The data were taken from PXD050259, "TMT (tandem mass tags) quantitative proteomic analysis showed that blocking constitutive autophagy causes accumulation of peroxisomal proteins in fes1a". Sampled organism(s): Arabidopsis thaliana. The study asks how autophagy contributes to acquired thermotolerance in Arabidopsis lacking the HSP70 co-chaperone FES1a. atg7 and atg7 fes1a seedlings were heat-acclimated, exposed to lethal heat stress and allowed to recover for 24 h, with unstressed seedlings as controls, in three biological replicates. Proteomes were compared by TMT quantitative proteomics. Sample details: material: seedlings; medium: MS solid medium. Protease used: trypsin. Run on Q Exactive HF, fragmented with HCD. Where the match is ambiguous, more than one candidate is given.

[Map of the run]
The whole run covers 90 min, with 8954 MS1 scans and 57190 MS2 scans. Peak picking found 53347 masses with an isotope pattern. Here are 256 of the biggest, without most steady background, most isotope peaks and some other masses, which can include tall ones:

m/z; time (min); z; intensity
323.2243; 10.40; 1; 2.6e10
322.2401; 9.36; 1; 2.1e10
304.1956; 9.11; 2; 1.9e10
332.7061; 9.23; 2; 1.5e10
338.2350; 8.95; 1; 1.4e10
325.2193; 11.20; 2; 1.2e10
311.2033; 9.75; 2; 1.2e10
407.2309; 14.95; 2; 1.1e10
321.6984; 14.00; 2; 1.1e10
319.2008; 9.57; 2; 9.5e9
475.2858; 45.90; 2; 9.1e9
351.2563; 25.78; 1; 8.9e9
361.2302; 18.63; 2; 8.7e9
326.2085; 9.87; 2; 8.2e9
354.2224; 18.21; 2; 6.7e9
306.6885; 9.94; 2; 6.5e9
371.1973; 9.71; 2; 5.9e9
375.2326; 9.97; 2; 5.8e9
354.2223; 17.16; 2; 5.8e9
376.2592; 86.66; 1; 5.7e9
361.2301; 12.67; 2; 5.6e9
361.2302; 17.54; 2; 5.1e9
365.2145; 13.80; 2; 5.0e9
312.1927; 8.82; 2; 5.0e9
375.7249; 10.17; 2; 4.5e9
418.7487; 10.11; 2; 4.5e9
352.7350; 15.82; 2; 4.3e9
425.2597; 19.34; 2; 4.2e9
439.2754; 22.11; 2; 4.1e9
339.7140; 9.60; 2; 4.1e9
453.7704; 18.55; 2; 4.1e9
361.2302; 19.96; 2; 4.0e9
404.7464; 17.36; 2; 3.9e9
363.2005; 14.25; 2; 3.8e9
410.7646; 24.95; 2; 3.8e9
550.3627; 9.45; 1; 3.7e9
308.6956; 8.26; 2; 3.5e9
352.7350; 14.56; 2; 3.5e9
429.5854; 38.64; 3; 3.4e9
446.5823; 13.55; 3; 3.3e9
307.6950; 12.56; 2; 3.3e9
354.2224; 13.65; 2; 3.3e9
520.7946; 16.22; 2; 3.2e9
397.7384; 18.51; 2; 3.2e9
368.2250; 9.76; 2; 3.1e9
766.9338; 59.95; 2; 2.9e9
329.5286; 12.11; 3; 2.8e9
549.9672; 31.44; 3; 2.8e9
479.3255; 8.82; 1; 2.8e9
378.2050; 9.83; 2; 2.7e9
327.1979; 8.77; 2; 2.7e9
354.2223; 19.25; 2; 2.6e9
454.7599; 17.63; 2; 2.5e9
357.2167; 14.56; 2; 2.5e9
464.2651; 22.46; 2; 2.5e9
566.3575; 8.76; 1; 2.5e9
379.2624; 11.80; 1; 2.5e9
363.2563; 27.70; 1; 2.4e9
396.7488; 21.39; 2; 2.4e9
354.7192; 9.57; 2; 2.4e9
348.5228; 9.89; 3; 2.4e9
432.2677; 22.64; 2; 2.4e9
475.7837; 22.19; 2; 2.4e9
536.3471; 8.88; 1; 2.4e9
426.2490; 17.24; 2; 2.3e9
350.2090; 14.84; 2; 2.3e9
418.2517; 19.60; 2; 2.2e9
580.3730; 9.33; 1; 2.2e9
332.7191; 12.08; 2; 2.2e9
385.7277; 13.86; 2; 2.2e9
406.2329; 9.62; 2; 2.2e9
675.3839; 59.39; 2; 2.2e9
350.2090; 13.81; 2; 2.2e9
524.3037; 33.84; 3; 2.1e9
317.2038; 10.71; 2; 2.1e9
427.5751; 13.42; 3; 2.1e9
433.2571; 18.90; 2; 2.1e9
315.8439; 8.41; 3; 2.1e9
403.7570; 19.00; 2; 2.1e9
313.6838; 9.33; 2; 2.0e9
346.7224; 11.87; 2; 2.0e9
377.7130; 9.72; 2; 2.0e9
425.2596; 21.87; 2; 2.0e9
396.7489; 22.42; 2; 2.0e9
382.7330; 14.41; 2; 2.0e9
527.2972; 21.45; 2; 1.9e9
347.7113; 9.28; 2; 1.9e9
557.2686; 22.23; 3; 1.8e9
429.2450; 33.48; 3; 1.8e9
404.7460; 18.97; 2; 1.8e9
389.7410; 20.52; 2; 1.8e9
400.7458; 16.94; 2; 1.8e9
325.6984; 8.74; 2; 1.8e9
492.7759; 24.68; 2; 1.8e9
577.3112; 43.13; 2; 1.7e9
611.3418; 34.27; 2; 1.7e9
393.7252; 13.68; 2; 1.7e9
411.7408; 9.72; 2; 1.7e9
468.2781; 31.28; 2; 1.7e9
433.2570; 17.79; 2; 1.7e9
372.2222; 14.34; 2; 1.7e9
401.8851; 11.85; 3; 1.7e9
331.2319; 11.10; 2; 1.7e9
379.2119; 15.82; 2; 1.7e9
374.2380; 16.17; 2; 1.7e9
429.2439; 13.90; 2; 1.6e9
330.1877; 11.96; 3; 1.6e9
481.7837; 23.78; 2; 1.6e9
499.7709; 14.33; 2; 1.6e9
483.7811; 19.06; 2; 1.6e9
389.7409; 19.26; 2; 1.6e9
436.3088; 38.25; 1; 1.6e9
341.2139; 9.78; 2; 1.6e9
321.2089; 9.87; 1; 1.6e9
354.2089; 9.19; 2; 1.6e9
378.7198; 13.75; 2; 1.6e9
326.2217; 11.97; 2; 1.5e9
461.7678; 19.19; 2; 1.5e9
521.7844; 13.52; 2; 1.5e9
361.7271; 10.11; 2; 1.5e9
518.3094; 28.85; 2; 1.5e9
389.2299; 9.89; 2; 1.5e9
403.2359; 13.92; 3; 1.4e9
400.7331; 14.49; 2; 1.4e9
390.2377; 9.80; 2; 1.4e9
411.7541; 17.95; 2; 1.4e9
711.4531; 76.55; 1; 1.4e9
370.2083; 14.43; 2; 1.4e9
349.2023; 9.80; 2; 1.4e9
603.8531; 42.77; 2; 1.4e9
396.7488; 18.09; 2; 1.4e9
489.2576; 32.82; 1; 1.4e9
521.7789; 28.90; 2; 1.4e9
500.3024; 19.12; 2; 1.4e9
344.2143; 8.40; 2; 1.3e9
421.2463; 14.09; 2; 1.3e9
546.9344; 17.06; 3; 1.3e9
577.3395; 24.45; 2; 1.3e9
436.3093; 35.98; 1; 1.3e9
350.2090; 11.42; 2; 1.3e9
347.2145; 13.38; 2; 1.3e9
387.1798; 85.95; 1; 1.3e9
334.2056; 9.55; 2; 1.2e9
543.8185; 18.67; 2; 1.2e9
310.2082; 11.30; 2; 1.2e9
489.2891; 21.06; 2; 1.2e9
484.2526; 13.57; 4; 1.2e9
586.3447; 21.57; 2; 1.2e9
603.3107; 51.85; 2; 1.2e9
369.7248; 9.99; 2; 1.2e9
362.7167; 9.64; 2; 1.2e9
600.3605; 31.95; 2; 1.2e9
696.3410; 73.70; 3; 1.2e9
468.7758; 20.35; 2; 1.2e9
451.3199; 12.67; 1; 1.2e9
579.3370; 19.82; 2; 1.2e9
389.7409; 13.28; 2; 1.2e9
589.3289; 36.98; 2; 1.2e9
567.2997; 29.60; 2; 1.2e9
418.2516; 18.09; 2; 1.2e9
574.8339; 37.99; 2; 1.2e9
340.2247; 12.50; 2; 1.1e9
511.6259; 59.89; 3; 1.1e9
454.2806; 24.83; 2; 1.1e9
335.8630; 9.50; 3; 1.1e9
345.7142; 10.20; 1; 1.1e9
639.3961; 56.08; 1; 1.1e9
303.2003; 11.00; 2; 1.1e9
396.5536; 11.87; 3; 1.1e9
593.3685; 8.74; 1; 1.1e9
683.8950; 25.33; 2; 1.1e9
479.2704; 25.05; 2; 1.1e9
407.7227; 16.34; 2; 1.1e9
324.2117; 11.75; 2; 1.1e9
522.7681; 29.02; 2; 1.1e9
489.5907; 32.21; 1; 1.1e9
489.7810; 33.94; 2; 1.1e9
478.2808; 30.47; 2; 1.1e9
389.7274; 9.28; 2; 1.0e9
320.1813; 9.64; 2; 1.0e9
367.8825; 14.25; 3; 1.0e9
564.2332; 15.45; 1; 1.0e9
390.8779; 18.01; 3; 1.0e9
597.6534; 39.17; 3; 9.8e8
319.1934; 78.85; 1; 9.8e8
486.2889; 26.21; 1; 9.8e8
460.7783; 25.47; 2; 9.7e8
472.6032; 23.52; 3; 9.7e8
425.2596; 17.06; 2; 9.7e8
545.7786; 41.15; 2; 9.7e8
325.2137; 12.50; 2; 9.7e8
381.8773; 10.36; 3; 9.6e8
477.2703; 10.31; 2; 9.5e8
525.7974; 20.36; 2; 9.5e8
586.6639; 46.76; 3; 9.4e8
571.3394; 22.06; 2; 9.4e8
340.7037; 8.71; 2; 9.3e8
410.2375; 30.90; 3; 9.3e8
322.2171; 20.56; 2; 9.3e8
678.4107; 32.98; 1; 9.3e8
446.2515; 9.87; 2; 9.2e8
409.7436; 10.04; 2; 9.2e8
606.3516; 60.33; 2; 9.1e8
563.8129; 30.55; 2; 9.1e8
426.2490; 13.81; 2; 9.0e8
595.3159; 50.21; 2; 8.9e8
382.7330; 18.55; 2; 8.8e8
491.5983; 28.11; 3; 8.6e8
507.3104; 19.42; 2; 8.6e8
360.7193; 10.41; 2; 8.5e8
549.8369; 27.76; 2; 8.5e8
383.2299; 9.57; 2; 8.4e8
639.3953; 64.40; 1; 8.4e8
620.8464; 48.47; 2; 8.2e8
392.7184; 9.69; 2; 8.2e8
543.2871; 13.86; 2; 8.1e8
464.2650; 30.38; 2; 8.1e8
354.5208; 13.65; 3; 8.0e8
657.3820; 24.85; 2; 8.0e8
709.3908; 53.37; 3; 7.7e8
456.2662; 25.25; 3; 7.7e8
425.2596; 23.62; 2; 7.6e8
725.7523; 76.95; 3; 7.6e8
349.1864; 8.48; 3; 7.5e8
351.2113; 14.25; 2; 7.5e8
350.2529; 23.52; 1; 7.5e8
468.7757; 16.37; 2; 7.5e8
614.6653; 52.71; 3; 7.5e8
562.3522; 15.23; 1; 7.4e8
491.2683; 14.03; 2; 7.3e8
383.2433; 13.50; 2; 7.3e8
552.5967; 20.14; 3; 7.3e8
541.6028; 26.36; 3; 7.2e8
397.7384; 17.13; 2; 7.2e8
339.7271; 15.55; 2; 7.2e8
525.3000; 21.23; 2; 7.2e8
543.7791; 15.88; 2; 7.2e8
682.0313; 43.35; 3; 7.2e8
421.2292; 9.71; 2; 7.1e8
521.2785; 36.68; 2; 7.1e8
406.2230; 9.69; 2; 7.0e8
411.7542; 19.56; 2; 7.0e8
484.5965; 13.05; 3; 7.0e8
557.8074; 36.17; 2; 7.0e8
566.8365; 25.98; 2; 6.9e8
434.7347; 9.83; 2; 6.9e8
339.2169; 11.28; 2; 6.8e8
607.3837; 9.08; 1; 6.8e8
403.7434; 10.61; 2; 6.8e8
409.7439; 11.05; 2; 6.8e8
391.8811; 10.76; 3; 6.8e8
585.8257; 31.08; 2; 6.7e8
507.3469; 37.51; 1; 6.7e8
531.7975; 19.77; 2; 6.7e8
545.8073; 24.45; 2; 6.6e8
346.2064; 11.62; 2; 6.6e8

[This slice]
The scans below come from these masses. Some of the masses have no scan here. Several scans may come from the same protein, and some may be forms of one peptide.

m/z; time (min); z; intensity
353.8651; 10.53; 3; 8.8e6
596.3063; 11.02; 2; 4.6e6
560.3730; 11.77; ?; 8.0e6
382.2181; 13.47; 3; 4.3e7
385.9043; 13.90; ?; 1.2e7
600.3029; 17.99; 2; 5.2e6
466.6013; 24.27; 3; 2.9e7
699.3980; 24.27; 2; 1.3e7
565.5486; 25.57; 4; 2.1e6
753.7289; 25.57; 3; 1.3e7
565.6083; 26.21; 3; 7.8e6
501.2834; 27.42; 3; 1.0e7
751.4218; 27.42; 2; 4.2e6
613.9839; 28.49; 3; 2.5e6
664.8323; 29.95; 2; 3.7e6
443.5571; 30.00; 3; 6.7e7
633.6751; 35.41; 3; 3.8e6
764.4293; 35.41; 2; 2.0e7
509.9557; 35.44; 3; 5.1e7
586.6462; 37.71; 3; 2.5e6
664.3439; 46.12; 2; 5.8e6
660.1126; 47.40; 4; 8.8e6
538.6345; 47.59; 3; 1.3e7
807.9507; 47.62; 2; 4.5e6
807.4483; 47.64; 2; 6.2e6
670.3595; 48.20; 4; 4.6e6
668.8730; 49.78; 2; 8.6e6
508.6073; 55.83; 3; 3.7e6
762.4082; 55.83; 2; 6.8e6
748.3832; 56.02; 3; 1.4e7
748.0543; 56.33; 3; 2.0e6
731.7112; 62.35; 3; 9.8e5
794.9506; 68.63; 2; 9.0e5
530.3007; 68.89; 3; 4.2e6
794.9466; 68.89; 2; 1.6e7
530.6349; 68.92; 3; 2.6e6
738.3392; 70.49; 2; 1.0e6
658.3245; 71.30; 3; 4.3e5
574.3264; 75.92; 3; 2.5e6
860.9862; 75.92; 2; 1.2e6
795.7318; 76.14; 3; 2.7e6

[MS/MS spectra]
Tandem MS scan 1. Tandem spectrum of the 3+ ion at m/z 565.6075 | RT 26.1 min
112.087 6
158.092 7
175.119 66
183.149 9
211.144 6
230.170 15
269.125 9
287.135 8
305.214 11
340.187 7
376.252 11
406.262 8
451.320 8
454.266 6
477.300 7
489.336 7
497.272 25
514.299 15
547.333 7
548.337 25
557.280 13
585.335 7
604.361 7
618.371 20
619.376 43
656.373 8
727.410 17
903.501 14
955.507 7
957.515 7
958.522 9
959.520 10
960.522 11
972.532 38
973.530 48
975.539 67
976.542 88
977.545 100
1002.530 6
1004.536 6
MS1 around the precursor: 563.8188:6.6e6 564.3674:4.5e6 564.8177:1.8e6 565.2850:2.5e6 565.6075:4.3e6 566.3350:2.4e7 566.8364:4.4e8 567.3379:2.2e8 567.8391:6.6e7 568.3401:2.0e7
Peptide call: [TMTpro]-AIDC[Carbamidomethyl]GTSEGGPNGR, 90%
Ion assignments:
y1+	175.119
y6+	557.280
b1+	376.252
intact tag	305.214
b3+	604.361
b2+	489.336
y1-NH3+	158.092
imm(R-NH3)	112.087

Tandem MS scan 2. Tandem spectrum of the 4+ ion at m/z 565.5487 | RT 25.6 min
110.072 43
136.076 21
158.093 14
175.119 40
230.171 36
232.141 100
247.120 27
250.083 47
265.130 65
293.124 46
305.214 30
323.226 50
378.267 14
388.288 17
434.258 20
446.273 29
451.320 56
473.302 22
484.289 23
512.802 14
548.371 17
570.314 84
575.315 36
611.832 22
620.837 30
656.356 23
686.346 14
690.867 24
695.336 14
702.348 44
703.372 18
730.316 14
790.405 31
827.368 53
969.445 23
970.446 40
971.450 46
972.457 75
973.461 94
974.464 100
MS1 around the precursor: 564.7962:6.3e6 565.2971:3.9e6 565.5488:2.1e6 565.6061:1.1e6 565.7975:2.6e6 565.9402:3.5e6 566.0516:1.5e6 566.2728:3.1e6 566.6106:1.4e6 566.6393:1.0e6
Peptide call: [TMTpro]-DK[TMTpro]DGDTASASQETVAR, 99%
Ion assignments:
b5++	570.314
y1+	175.119
y5+	575.315
y7+	790.405
b6++	620.837
intact tag	305.214
y4+	446.273
b8-H2O++	690.867
b3++	484.289
b7++	656.356
b6-H2O++	611.832
y6+	703.372
b4++	512.802
y1-NH3+	158.093
y6-NH3+	686.346

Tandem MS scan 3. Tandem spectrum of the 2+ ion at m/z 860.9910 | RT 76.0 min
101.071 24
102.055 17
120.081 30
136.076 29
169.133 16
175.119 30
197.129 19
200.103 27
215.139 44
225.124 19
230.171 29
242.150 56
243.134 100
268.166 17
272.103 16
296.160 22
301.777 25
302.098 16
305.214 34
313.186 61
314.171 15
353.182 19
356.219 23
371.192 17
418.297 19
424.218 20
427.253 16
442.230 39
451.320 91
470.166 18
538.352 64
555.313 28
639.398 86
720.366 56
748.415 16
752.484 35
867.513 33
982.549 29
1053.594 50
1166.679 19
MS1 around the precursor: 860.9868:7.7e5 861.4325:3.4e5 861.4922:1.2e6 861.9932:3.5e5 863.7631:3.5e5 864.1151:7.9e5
Peptide call: LEIQAIADDITSK[TMTpro], 99%
Ion assignments:
b2+	243.134
y1+	451.320
y3+	639.398
y2+	538.352
internal IQA	313.186
internal IQ	242.150
a2+	215.139
internal EIQA	442.230
y4+	752.484
intact tag	305.214
y5+	867.513
y6+	982.549
b5+	555.313
internal QA	200.103
imm(Q)	101.071
b3+	356.219
b2-H2O+	225.124
internal EIQ-H2O	353.182
imm(E)	102.055
internal EIQ	371.192
internal ADD	302.098

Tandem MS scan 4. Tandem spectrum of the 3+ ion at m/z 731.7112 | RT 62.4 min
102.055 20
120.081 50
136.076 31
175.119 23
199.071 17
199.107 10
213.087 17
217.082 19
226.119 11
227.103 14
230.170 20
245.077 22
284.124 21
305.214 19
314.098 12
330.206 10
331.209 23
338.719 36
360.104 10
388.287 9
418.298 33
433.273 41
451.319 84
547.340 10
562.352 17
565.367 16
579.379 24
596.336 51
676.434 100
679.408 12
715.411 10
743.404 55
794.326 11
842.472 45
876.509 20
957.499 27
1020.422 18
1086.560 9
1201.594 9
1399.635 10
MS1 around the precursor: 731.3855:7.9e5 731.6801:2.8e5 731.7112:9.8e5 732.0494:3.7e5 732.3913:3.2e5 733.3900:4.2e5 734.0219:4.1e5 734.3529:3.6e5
Peptide call: [TMTpro]-QYFVDEDDTVPQK[TMTpro] isolated at M+1, 90%
Ion assignments:
y3+	676.434
y1+	451.319
b3+	743.404
b2+	596.336
imm(F)	120.081
b4+	842.472
b1+	433.273
y3++	338.719
imm(Y)	136.076
b5+	957.499
y2+	579.379
internal DE	245.077
imm(E)	102.055
intact tag	305.214
internal DT	217.082
y2-NH3+	562.352
internal DT-H2O	199.071
internal PQ	226.119
internal DED	360.104
a3+	715.411
y3-NH3++	330.206
b9-H2O+	1399.635

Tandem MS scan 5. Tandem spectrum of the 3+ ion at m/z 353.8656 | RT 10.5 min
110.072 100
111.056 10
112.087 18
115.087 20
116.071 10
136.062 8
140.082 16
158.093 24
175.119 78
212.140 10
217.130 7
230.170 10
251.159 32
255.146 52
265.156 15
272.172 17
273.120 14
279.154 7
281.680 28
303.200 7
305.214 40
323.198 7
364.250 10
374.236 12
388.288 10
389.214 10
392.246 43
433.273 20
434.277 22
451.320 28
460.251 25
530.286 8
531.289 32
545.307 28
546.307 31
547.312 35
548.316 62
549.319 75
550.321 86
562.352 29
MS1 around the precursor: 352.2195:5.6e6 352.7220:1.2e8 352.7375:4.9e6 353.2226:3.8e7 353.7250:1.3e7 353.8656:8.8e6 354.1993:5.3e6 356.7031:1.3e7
Peptide call: [TMTpro]-SHAAVDR, 99%
Ion assignments:
imm(H)	110.072
y1+	175.119
b1+	392.246
intact tag	305.214
y5+	531.289
y4+	460.251
y1-NH3+	158.093
imm(R-NH3)	112.087
b2++	265.156
y2-NH3+	273.120
a1+	364.250
y3+	389.214

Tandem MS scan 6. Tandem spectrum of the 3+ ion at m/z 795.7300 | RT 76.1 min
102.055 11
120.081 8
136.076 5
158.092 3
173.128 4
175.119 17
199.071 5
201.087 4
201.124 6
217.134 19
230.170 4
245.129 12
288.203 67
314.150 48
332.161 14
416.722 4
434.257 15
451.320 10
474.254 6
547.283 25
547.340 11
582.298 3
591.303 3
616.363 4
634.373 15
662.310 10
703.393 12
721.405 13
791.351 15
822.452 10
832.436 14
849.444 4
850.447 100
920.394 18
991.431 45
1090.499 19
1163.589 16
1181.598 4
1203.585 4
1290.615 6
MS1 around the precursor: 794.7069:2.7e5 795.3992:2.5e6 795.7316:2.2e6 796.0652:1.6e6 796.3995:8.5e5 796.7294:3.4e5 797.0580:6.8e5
Peptide call: [TMTpro]-ELSSEPFSLVAEEDSGDLR isolated at M+1, 99%
Ion assignments:
b5+	850.447
y2+	288.203
internal PFS-H2O	314.150
y9+	991.431
y5+	547.283
y10+	1090.499
internal PF-CO	217.134
y8+	920.394
y1+	175.119
b8-H2O+	1163.589
b1+	434.257
b3+	634.373
y7+	791.351
internal PFS	332.161
b5-H2O+	832.436
b4+	721.405
b4-H2O+	703.393
internal PF	245.129
b2+	547.340
imm(E)	102.055
a5+	822.452
y6+	662.310
imm(F)	120.081
y12+	1290.615
internal LS	201.124
internal AE	201.087
b8+	1181.598
internal LS-CO	173.128
b3-H2O+	616.363
y11+	1203.585
y1-NH3+	158.092

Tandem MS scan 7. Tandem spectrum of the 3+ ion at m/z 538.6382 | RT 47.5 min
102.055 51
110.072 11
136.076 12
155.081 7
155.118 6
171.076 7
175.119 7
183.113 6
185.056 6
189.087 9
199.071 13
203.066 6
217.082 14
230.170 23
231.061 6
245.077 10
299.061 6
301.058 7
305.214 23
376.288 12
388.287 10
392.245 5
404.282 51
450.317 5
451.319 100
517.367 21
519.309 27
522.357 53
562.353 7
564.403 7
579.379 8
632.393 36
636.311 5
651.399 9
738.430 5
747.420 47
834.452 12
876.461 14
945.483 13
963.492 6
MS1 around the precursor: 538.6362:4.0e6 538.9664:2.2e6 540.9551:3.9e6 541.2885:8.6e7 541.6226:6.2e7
Peptide call: [TMTpro]-VLDDESEAK[TMTpro], 90%
Ion assignments:
y1+	451.319
y2+	522.357
imm(E)	102.055
b1+	404.282
b4+	747.420
b3+	632.393
intact tag	305.214
b2+	517.367
internal ES	217.082
b5+	876.461
b6-H2O+	945.483
internal ES-H2O	199.071
a1+	376.288
internal DE	245.077
internal ES-CO	189.087
y3+	651.399
internal DD	231.061
internal DD-CO	203.066
b6+	963.492
y4+	738.430

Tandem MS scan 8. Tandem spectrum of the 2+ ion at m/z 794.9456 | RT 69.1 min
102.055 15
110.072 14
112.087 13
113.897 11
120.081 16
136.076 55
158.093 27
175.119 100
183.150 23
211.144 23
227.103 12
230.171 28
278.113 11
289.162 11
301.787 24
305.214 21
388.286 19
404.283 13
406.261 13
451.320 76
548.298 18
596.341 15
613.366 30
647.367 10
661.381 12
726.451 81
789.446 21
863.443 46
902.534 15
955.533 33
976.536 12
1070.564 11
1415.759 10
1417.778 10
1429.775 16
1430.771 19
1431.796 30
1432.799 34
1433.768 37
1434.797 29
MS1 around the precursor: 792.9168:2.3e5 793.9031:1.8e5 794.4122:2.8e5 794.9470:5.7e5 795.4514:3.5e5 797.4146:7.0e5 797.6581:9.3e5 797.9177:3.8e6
Peptide call: [TMTpro]-TIDNDIPIIDR, 99%
Ion assignments:
y1+	175.119
y6+	726.451
b5+	863.443
y8+	955.533
y5+	613.366
y1-NH3+	158.093
intact tag	305.214
y5-NH3+	596.341
imm(R-NH3)	112.087
b1+	406.261
b6+	976.536
y9+	1070.564

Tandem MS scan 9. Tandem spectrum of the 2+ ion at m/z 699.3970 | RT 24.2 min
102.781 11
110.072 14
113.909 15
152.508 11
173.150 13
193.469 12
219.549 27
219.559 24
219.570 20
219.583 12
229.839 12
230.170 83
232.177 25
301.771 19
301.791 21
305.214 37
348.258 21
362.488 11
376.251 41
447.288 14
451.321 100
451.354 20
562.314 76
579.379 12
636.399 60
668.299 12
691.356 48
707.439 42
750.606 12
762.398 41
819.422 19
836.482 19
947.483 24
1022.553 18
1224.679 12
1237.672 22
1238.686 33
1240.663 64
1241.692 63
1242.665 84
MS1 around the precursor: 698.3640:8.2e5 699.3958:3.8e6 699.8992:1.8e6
Peptide call: [TMTpro]-AADEAGQK[TMTpro], 99%
Ion assignments:
y1+	451.321
b3+	562.314
y3+	636.399
b4+	691.356
y4+	707.439
b5+	762.398
b1+	376.251
intact tag	305.214
b7+	947.483
a1+	348.258
b6+	819.422
y5+	836.482
y7+	1022.553
b2+	447.288
y2+	579.379

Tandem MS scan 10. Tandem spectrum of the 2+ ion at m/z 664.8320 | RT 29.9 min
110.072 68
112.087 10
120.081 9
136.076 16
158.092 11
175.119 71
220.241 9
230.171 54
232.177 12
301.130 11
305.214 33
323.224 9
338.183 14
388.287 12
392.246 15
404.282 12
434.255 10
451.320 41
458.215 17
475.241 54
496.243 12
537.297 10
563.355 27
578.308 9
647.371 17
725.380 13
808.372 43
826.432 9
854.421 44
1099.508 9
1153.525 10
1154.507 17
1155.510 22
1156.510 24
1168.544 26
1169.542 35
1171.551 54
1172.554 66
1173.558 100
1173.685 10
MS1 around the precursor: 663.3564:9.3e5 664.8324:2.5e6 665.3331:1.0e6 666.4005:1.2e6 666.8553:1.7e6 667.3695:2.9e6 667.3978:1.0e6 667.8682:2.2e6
Peptide call: [TMTpro]-SEGFEHYR, 99%
Ion assignments:
y1+	175.119
imm(H)	110.072
y3+	475.241
b5+	854.421
y6+	808.372
intact tag	305.214
y3-NH3+	458.215
imm(Y)	136.076
b1+	392.246
y2+	338.183
b4+	725.380
b6++	496.243
y1-NH3+	158.092
imm(R-NH3)	112.087
b3+	578.308
imm(F)	120.081

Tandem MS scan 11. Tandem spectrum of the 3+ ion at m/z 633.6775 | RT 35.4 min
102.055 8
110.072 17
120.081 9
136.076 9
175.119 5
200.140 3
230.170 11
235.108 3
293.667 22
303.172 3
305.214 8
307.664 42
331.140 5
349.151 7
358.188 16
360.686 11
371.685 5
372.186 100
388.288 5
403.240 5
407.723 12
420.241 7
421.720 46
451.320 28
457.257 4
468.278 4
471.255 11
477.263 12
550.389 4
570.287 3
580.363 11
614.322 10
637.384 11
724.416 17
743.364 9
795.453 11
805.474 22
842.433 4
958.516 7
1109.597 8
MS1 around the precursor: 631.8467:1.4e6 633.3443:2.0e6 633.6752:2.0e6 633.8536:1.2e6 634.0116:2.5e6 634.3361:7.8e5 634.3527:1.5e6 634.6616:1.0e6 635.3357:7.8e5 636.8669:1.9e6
Peptide call: [TMTpro]-DGHEVVYASGEK[TMTpro], 99%
Ion assignments:
b4++	372.186
b5++	421.720
b3++	307.664
y1+	451.320
y4+	724.416
imm(H)	110.072
b2+	477.263
y2+	580.363
y5+	795.453
b6++	471.255
y3+	637.384
b3+	614.322
imm(Y)	136.076
b4+	743.364
imm(E)	102.055
intact tag	305.214
y6+	958.516
b1+	420.241
b5+	842.433
internal YA	235.108

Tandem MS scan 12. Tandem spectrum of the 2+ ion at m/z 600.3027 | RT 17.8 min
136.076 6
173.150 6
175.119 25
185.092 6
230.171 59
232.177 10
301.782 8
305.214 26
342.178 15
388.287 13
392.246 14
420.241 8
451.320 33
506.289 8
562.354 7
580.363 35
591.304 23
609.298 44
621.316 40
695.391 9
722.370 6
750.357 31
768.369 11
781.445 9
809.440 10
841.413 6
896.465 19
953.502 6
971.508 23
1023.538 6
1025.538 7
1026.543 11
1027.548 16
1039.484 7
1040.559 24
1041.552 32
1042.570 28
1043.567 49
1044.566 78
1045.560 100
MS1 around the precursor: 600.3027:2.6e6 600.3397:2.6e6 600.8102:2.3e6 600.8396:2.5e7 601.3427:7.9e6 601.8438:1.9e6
Peptide call: [TMTpro]-NGDYSPSR, 90%
Ion assignments:
y5+	609.298
intact tag	305.214
y1+	175.119
b3+	591.304
y3-NH3+	342.178
b5+	841.413
imm(Y)	136.076

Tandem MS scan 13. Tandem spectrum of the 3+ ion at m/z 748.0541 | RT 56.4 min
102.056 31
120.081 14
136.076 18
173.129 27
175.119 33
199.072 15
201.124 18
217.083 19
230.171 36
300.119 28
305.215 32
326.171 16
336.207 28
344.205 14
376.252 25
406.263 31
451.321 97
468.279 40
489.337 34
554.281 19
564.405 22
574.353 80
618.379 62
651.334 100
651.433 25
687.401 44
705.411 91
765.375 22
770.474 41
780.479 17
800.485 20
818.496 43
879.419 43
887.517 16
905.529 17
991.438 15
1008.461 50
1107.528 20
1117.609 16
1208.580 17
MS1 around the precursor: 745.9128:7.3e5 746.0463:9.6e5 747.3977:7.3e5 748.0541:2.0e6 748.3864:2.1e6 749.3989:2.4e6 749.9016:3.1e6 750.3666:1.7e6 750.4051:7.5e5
Peptide call: [TMTpro]-AIESISETVENNPGGHQR, 99%
Ion assignments:
y6+	651.334
b4+	705.411
b3+	618.379
y9+	1008.461
b4-H2O+	687.401
b5+	818.496
y8+	879.419
b2+	489.337
y1+	175.119
intact tag	305.215
imm(E)	102.056
internal SI-CO	173.129
b1+	376.252
y7+	765.375
b5-H2O+	800.485
y10+	1107.528
internal ES	217.083
y5+	554.281
internal SI	201.124
y11+	1208.580
b6+	905.529
b6-H2O+	887.517
b8-H2O+	1117.609
y6++	326.171
internal ES-H2O	199.072
y9-NH3+	991.438

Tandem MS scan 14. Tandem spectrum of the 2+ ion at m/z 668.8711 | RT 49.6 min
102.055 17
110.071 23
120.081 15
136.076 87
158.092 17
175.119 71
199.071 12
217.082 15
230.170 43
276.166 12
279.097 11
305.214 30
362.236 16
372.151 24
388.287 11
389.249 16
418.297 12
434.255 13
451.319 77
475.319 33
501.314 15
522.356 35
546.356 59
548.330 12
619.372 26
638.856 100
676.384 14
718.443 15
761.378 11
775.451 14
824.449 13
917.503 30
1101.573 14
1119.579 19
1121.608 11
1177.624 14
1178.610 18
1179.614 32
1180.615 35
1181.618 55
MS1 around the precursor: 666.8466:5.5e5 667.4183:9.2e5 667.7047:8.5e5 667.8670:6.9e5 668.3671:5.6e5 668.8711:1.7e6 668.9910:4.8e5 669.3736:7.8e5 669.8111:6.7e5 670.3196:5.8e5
Peptide call: [TMTpro]-DSLSEAAALR, 90%
Ion assignments:
y1+	175.119
y9+	917.503
intact tag	305.214
imm(E)	102.055
y1-NH3+	158.092
y5+	501.314

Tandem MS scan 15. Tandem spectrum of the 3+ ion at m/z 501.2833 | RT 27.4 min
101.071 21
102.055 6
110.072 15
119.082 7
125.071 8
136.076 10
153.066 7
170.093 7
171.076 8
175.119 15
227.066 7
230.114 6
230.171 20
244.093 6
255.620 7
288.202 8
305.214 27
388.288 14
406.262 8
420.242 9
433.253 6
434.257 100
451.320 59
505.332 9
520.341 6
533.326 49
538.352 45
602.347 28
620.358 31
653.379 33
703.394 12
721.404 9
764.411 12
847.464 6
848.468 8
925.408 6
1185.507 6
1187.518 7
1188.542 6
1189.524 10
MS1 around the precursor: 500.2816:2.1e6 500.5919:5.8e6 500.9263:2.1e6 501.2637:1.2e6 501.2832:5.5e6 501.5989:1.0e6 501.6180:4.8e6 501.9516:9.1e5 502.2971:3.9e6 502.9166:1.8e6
Peptide call: [TMTpro]-EVSTQDSK[TMTpro], 99%
Ion assignments:
b1+	434.257
y1+	451.320
b2+	533.326
y2+	538.352
y3+	653.379
b3+	620.358
b3-H2O+	602.347
intact tag	305.214
imm(Q)	101.071
b4-H2O+	703.394
y4-NH3+	764.411
a2+	505.332
b4+	721.404
a1+	406.262
internal TQ	230.114
internal QD	244.093
imm(E)	102.055
y2-H2O+	520.341

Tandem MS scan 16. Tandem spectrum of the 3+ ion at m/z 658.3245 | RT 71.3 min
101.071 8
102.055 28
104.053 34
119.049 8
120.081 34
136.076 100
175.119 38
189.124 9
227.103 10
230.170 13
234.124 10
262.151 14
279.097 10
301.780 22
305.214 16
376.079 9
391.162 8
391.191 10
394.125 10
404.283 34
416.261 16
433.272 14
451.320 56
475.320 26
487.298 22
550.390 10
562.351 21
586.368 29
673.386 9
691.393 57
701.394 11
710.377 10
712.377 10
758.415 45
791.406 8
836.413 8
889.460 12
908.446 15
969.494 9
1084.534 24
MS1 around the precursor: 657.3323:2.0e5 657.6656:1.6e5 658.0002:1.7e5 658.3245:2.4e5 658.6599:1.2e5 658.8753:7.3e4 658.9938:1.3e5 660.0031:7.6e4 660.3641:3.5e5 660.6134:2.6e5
Peptide call: [TMTpro]-VASEYDDMGDVAAGLR, 99%
Ion assignments:
imm(Y)	136.076
b4+	691.393
y8+	758.415
y1+	175.119
b1+	404.283
imm(M)	104.053
y6+	586.368
imm(E)	102.055
b2+	475.320
y5+	487.298
b3+	562.351
y4+	416.261
intact tag	305.214
y9+	889.460
y7+	701.394
internal YD	279.097
internal YDD	394.125
b4-H2O+	673.386

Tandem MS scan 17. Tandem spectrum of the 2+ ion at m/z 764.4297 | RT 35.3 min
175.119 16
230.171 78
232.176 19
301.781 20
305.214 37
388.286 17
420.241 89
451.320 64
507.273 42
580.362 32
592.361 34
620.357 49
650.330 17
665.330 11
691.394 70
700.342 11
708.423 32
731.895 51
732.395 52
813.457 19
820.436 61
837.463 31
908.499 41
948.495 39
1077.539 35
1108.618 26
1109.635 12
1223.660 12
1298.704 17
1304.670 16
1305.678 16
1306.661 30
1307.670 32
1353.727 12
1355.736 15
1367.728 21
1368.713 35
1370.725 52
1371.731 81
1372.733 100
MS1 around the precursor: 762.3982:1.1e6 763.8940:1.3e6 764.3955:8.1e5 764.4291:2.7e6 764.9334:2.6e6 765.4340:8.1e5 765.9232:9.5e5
Peptide call: [TMTpro]-DSIAEQEK[TMTpro], 99%
Ion assignments:
b1+	420.241
b4+	691.394
y1+	451.320
b5+	820.436
b3+	620.357
b2+	507.273
y5+	908.499
b6+	948.495
intact tag	305.214
b7+	1077.539
a3+	592.361
y3+	708.423
y2+	580.362
y4+	837.463
y7+	1108.618

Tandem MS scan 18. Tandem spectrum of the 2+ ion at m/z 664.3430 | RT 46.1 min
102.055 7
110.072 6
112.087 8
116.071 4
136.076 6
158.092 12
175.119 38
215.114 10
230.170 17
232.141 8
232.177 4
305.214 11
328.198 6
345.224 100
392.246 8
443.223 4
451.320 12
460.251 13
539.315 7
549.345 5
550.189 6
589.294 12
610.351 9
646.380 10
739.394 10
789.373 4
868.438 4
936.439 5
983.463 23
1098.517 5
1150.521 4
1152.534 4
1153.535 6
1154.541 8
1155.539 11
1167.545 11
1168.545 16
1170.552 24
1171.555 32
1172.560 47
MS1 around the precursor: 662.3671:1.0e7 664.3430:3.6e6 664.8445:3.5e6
Peptide call: [TMTpro]-SFAEEDIGR, 99%
Ion assignments:
y3+	345.224
y1+	175.119
b6+	983.463
y4+	460.251
y5+	589.294
y1-NH3+	158.092
intact tag	305.214
y2-NH3+	215.114
b4+	739.394
b3+	610.351
y2+	232.141
b1+	392.246
imm(R-NH3)	112.087
imm(E)	102.055
b2+	539.315
y3-NH3+	328.198
y8+	936.439
y7+	789.373
b5+	868.438
y4-NH3+	443.223

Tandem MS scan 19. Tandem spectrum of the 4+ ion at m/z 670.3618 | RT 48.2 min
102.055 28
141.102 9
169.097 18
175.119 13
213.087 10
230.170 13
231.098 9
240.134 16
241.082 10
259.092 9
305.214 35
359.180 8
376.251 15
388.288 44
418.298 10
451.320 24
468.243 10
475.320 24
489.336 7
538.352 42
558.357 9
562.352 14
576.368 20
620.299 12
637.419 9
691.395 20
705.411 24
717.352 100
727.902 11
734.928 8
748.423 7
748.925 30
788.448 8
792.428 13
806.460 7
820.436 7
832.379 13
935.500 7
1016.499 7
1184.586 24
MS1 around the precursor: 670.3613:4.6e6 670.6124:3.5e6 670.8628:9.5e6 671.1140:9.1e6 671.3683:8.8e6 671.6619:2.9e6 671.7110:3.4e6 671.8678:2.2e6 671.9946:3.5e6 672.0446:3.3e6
Peptide call: [TMTpro]-IASDESDK[TMTpro]EEEEAVSK[TMTpro], 99%
Ion assignments:
y2+	538.352
intact tag	305.214
imm(E)	102.055
y1+	451.320
b3+	576.368
b4+	691.395
b9++	792.428
b8++	727.902
b1+	418.298
y3+	637.419
b3-H2O+	558.357
b5+	820.436
b2+	489.336

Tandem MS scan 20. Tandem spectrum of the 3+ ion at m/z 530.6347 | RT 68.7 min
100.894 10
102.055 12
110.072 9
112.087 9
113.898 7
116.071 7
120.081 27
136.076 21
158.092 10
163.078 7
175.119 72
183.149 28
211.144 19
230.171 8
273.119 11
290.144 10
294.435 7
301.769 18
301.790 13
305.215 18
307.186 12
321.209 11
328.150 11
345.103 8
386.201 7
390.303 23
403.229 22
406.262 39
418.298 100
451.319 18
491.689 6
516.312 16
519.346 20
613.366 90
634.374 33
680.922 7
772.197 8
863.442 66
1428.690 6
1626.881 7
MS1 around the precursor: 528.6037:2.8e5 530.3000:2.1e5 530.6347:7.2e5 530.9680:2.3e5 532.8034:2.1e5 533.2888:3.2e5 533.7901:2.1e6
Peptide call: [TMTpro]-TIDNDIPIIDR isolated at M+1, 99%
Ion assignments:
y5+	613.366
y1+	175.119
b5+	863.442
b1+	406.262
b3+	634.374
internal IP-CO	183.149
y3+	403.229
b2+	519.346
internal IP	211.144
intact tag	305.215
y4+	516.312
y5++	307.186
y2-NH3+	273.119
y2+	290.144
y1-NH3+	158.092
imm(R-NH3)	112.087
internal DND	345.103
y3-NH3+	386.201

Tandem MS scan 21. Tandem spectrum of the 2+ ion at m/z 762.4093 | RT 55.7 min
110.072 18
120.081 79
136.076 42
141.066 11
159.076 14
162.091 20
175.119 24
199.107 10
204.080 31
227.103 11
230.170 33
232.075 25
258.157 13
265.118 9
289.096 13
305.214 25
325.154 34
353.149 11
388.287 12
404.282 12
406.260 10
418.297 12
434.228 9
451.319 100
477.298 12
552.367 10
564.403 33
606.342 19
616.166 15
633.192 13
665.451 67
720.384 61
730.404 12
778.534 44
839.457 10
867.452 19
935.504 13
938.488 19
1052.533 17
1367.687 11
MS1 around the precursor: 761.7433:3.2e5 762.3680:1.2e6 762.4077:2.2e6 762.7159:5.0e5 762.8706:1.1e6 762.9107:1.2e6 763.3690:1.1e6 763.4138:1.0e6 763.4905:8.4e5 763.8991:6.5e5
Peptide call: C[Carbamidomethyl]AGNDDIITIK[TMTpro], 99%
Ion assignments:
y1+	451.319
y3+	665.451
y4+	778.534
y2+	564.403
a2+	204.080
b2+	232.075
intact tag	305.214
b6-NH3+	616.166
b6+	633.192
b3+	289.096

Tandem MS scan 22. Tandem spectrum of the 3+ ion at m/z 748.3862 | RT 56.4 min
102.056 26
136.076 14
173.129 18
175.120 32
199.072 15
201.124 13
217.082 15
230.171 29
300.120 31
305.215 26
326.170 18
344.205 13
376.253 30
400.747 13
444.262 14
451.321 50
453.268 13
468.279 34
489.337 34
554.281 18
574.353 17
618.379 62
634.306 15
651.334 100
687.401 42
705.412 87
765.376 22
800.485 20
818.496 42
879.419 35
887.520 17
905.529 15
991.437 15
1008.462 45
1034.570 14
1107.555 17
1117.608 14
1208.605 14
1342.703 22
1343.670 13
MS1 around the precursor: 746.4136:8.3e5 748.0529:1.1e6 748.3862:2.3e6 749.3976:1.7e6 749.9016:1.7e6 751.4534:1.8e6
Peptide call: [TMTpro]-AIESISETVENNPGGHQR isolated at M+1, 99%
Ion assignments:
y6+	651.334
b4+	705.412
b3+	618.379
y9+	1008.462
b5+	818.496
b4-H2O+	687.401
y8+	879.419
b2+	489.337
y1+	175.120
b1+	376.253
imm(E)	102.056
intact tag	305.215
y7+	765.376
b5-H2O+	800.485
internal SI-CO	173.129
y6++	326.170
y5+	554.281
b6-H2O+	887.520
b6+	905.529
internal ES	217.082
y6-NH3+	634.306
internal ES-H2O	199.072
y9-NH3+	991.437
b8-H2O+	1117.608
b7+	1034.570
internal SI	201.124

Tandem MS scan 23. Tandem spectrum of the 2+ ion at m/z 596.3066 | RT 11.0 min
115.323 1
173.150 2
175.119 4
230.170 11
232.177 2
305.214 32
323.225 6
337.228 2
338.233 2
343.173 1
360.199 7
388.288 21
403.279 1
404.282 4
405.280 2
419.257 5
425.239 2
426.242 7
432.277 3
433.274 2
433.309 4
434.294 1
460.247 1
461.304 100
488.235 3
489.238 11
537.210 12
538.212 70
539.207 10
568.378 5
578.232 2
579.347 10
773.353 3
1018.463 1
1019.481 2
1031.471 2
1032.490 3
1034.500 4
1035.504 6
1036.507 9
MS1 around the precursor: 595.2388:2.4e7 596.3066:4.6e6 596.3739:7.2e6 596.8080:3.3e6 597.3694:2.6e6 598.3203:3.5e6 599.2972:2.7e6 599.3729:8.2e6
Peptide call: [TMTpro]-NPNSDNAR, 90%
Ion assignments:
intact tag	305.214
y3+	360.199
b1+	419.257
y1+	175.119
y7+	773.353
y3-NH3+	343.173

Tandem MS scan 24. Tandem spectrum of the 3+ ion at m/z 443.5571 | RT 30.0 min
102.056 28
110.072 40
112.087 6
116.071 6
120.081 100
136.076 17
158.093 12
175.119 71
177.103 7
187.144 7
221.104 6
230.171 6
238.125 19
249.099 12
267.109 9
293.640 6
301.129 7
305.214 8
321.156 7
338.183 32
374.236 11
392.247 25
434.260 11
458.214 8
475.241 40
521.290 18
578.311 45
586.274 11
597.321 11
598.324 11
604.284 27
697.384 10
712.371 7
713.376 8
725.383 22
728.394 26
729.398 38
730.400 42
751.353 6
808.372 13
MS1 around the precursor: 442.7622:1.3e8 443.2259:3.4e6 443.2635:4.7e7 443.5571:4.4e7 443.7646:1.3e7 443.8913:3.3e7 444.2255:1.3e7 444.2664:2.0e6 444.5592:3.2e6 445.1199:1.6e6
The same neutral mass as scan 10, at another charge and at about the same time. Recurring here: scan 10's b1+, b3+, b4+, y1+, y2+, y3+ and y6+.
Peptide call: [TMTpro]-SEGFEHYR, 99%
Ion assignments:
imm(F)	120.081
y1+	175.119
b3+	578.311
y3+	475.241
imm(H)	110.072
y2+	338.183
imm(E)	102.056
y4+	604.284
b1+	392.247
b4+	725.383
y3++	238.125
b2+	521.290
imm(Y)	136.076
y6+	808.372
y1-NH3+	158.093
internal EH-H2O	249.099
y4-H2O+	586.274
a4+	697.384
internal EH	267.109
intact tag	305.214
y3-NH3+	458.214
y2-NH3+	321.156
internal HY	301.129
y4-H2O++	293.640
y5+	751.353
imm(R-NH3)	112.087

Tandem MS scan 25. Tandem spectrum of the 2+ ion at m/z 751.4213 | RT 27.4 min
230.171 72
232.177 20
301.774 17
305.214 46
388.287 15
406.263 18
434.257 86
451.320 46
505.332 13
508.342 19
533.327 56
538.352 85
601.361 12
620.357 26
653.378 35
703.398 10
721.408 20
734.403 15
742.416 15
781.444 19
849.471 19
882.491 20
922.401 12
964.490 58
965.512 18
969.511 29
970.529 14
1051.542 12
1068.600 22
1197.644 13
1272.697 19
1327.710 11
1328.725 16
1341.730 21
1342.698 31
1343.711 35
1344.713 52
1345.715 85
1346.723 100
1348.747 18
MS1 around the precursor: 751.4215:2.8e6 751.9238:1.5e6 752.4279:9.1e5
Same neutral mass as scan 15, at another charge and at about the same time. Shared peaks include scan 15's b1+, b2+, b3+, b4+, y1+, y2+ and y3+.
Peptide call: [TMTpro]-EVSTQDSK[TMTpro], 99%
Ion assignments:
b1+	434.257
y2+	538.352
b6+	964.490
b2+	533.327
y1+	451.320
intact tag	305.214
y3+	653.378
y6+	969.511
b3+	620.357
y7+	1068.600
b4+	721.408
y5+	882.491
b5+	849.471
y4+	781.444
a1+	406.263
prec-H2O++	742.416
a2+	505.332
b4-H2O+	703.398

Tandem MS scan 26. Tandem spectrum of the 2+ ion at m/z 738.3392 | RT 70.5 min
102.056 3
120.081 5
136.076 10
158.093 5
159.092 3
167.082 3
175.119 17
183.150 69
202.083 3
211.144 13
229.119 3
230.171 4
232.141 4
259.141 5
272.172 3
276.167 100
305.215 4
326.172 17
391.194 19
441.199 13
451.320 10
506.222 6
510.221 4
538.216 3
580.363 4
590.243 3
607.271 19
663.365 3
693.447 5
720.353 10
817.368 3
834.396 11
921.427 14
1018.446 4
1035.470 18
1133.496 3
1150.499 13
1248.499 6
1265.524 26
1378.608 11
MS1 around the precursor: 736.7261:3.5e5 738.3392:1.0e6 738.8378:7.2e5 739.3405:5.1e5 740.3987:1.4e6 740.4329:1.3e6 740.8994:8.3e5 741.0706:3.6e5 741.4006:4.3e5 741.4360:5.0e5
Peptide call: no peptide assigned

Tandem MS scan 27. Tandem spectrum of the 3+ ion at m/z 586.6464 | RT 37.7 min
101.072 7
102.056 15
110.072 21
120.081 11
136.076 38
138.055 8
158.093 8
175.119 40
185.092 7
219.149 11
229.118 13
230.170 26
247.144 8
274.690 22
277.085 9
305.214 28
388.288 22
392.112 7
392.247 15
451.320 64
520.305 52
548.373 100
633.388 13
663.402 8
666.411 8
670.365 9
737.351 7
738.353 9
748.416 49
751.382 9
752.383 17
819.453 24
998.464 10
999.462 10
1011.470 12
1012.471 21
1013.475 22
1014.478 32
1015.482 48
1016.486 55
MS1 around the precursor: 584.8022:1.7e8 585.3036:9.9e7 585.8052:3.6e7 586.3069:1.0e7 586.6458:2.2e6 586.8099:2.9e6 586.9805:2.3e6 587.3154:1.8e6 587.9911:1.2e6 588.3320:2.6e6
Peptide call: [TMTpro]-SQLDAM[Oxidation]EDPK[TMTpro], 99%
Ion assignments:
y2+	548.373
y1+	451.320
b2+	520.305
b4+	748.416
intact tag	305.214
b5+	819.453
y2++	274.690
b1+	392.247
imm(E)	102.056
b3+	633.388
y3+	663.402
imm(Q)	101.072
internal M[Oxidation]ED	392.112

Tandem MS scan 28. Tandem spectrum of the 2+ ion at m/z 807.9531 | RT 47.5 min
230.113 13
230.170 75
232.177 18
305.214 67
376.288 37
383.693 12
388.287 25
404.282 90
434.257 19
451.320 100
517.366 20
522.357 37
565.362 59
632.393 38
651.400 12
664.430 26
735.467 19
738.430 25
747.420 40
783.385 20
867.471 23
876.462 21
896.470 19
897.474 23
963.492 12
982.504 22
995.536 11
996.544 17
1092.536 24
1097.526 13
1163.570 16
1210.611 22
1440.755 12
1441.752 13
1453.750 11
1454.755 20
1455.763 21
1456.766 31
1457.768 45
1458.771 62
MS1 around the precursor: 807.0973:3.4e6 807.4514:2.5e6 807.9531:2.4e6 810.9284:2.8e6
Peptide call: [TMTpro]-VLDDESEAK[TMTpro] isolated at M+1, 99%
Ion assignments:
y1+	451.320
b1+	404.282
intact tag	305.214
b4+	747.420
b3+	632.393
y2+	522.357
a1+	376.288
y4+	738.430
b7+	1092.536
y5+	867.471
y6+	982.504
y8+	1210.611
b5+	876.462
b2+	517.366
b8+	1163.570
y7+	1097.526
b6+	963.492
y3+	651.400

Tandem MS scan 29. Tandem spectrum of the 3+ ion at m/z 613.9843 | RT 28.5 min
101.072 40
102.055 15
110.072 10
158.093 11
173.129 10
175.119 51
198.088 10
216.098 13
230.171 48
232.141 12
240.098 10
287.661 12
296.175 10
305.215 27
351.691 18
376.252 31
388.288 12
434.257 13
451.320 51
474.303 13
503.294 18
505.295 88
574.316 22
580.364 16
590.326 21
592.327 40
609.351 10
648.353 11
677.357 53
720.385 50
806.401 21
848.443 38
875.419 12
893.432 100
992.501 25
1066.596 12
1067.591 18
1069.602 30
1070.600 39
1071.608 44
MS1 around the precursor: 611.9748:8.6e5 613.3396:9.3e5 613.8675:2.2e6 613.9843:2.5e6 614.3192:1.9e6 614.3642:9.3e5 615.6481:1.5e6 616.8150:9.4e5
Peptide call: [TMTpro]-AESQQVSESSGTIGR, 99%
Ion assignments:
y9+	893.432
b2+	505.295
y7+	677.357
y1+	175.119
b4+	720.385
imm(Q)	101.072
b3+	592.327
b5+	848.443
b1+	376.252
intact tag	305.215
y10+	992.501
b3-H2O+	574.316
y6+	590.326
y8+	806.401
y5+	503.294
imm(E)	102.055
internal SQ	216.098
y9-H2O+	875.419
y2+	232.141
y1-NH3+	158.093
internal SQ-H2O	198.088

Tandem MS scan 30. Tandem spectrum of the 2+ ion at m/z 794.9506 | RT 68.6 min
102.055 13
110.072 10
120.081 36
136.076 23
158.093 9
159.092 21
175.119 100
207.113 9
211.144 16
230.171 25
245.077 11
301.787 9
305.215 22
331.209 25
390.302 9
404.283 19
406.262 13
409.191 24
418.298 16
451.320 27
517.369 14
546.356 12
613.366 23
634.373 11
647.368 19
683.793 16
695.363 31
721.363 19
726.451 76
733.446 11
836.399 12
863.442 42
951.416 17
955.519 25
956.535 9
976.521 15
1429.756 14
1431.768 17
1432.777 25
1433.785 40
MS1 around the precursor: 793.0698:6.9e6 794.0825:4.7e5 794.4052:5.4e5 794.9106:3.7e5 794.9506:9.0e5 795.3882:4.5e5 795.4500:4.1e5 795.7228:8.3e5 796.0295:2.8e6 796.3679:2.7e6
Same precursor as scan 8. Recurring here: that scan's b1+, b5+, b6+, y1+, y5+, y6+ and y8+.
Peptide call: [TMTpro]-TIDNDIPIIDR, 99%
Ion assignments:
y1+	175.119
y6+	726.451
b5+	863.442
y8+	955.519
y5+	613.366
intact tag	305.215
b6+	976.521
b1+	406.262
b3+	634.373
y1-NH3+	158.093

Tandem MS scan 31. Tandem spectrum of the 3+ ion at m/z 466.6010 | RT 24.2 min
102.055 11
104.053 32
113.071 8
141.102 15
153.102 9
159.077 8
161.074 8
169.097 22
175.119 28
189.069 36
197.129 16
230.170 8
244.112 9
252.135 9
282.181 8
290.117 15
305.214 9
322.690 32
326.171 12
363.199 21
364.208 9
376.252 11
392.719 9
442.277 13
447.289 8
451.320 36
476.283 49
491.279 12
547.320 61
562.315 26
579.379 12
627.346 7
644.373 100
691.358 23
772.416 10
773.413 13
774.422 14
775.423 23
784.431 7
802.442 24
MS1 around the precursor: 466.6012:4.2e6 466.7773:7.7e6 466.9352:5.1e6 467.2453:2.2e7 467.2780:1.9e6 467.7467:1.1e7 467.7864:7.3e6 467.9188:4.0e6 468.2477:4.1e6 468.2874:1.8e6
The same neutral mass as scan 9, at another charge and at about the same time. The peaks in common include scan 9's b1+, b2+, b3+, b4+, y1+ and y2+.
Peptide call: [TMTpro]-AADEAGQK[TMTpro], 90%
Ion assignments:
y1+	451.320
b3+	562.315
b4+	691.358
y2+	579.379
imm(E)	102.055
b1+	376.252
intact tag	305.214
b2+	447.289

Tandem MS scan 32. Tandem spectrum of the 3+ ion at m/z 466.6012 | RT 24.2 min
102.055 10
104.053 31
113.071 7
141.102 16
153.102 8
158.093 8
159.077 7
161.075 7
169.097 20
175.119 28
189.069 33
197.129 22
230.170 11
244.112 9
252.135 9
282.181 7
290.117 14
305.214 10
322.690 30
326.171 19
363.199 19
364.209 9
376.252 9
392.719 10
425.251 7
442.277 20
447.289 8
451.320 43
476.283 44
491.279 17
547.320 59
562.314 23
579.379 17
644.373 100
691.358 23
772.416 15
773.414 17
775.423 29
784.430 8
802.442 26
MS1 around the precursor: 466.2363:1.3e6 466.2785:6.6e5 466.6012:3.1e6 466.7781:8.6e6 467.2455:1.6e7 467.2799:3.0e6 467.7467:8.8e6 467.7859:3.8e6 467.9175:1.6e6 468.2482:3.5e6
Same precursor as scan 31 and at about the same time. Recurring here: scan 31's b1+, b2+, b3+, b4+, y1+ and y2+.
Peptide call: [TMTpro]-AADEAGQK[TMTpro], 99%
Ion assignments:
y1+	451.320
b3+	562.314
b4+	691.358
y2+	579.379
imm(E)	102.055
intact tag	305.214
b1+	376.252
b2+	447.289

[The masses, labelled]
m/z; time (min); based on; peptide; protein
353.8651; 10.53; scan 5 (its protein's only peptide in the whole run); [TMTpro]-SHAAVDR; F5O11.10 (Q9LNA8) (rests on one peptide)
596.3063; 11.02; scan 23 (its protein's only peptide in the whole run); [TMTpro]-NPNSDNAR; CXE7 (rests on one peptide)
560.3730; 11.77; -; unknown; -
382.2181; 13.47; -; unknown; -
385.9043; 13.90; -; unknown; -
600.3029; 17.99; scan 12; [TMTpro]-NGDYSPSR; RPN10
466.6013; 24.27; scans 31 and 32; [TMTpro]-AADEAGQK[TMTpro]; RPN10
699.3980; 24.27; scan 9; [TMTpro]-AADEAGQK[TMTpro]; RPN10
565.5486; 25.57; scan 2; [TMTpro]-DK[TMTpro]DGDTASASQETVAR; RPN10
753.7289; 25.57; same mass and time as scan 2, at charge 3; [TMTpro]-DK[TMTpro]DGDTASASQETVAR; RPN10
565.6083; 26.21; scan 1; [TMTpro]-AIDC[Carbamidomethyl]GTSEGGPNGR; SAL1
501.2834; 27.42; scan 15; [TMTpro]-EVSTQDSK[TMTpro]; SEC10b (or a close relative)
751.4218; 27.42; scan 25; [TMTpro]-EVSTQDSK[TMTpro]; SEC10b (or a close relative)
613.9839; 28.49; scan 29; [TMTpro]-AESQQVSESSGTIGR; SEC10b (or a close relative)
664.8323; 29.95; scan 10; [TMTpro]-SEGFEHYR; PCNA (or a close relative)
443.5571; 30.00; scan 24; [TMTpro]-SEGFEHYR; PCNA (or a close relative)
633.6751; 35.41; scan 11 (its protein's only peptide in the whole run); [TMTpro]-DGHEVVYASGEK[TMTpro]; FHA2 (rests on one peptide)
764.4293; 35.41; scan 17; [TMTpro]-DSIAEQEK[TMTpro]; SAL1
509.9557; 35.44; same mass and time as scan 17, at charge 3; [TMTpro]-DSIAEQEK[TMTpro]; SAL1
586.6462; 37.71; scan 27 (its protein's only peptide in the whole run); [TMTpro]-SQLDAM[Oxidation]EDPK[TMTpro]; hypothetical protein (A0A654EBB4) (rests on one peptide)
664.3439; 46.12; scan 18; [TMTpro]-SFAEEDIGR; SEC10b (or a close relative)
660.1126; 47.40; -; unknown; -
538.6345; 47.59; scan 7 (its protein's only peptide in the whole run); [TMTpro]-VLDDESEAK[TMTpro]; PEX22 (rests on one peptide)
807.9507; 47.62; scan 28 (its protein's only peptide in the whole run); [TMTpro]-VLDDESEAK[TMTpro] isolated at M+1; PEX22 (rests on one peptide)
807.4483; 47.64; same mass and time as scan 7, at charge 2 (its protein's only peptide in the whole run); [TMTpro]-VLDDESEAK[TMTpro]; PEX22 (rests on one peptide)
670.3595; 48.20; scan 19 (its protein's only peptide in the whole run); [TMTpro]-IASDESDK[TMTpro]EEEEAVSK[TMTpro]; DUF7356 domain-containing protein (A0A178W6M7) (rests on one peptide)
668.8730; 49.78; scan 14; [TMTpro]-DSLSEAAALR; SEC10b (or a close relative)
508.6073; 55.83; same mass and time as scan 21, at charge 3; C[Carbamidomethyl]AGNDDIITIK[TMTpro]; PCNA (or a close relative)
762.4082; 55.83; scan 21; C[Carbamidomethyl]AGNDDIITIK[TMTpro]; PCNA (or a close relative)
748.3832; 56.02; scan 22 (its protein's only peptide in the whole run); [TMTpro]-AIESISETVENNPGGHQR isolated at M+1; SEC5B (rests on one peptide)
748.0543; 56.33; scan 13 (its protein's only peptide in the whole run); [TMTpro]-AIESISETVENNPGGHQR; SEC5B (rests on one peptide)
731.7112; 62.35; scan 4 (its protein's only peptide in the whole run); [TMTpro]-QYFVDEDDTVPQK[TMTpro] isolated at M+1; PFK1 (rests on one peptide)
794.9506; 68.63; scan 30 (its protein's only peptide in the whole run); [TMTpro]-TIDNDIPIIDR; PFK1 (rests on one peptide)
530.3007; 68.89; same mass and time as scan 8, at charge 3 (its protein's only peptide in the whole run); [TMTpro]-TIDNDIPIIDR; PFK1 (rests on one peptide)
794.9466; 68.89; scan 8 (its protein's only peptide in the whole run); [TMTpro]-TIDNDIPIIDR; PFK1 (rests on one peptide)
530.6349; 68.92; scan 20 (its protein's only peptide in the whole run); [TMTpro]-TIDNDIPIIDR isolated at M+1; PFK1 (rests on one peptide)
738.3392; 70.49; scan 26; unknown; -
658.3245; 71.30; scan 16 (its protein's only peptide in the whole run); [TMTpro]-VASEYDDMGDVAAGLR; BLOS2 (rests on one peptide)
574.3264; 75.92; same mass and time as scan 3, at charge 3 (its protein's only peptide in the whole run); LEIQAIADDITSK[TMTpro]; petB (rests on one peptide)
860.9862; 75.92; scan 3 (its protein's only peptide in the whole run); LEIQAIADDITSK[TMTpro]; petB (rests on one peptide)
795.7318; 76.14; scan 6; [TMTpro]-ELSSEPFSLVAEEDSGDLR isolated at M+1; SAL1

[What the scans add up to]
- Scans 1, 6 and 17: 3 peptides of 3'(2'),5'-bisphosphate nucleotidase 1 (SAL1, Q42546). These scans cover residues 60-78, 116-129 and 342-349 of its 353 residues.
- Scans 2, 9, 12, 31 and 32: 3 peptides of 26S proteasome non-ATPase regulatory subunit 4 homolog (RPN10, P55034). These scans cover residues 18-25 and 248-271 of its 386 residues.
- Scans 4, 8, 20 and 30: 2 peptides of ATP-dependent 6-phosphofructokinase 1 (PFK1, Q9M0F9). These scans cover residues 52-64 and 219-229 of its 473 residues.
- Scans 10, 21 and 24: 2 peptides of Proliferating cellular nuclear antigen 1 (PCNA, Q9M7Q7). These scans cover residues 54-61 and 81-91 of its 263 residues. Each could also come from a close relative.
- Scans 14, 15, 18, 25 and 29: 4 peptides of Exocyst complex component SEC10b (SEC10b, X5JB51). These scans cover residues 120-127, 222-230, 469-483 and 553-562 of its 829 residues. Each could also come from a close relative.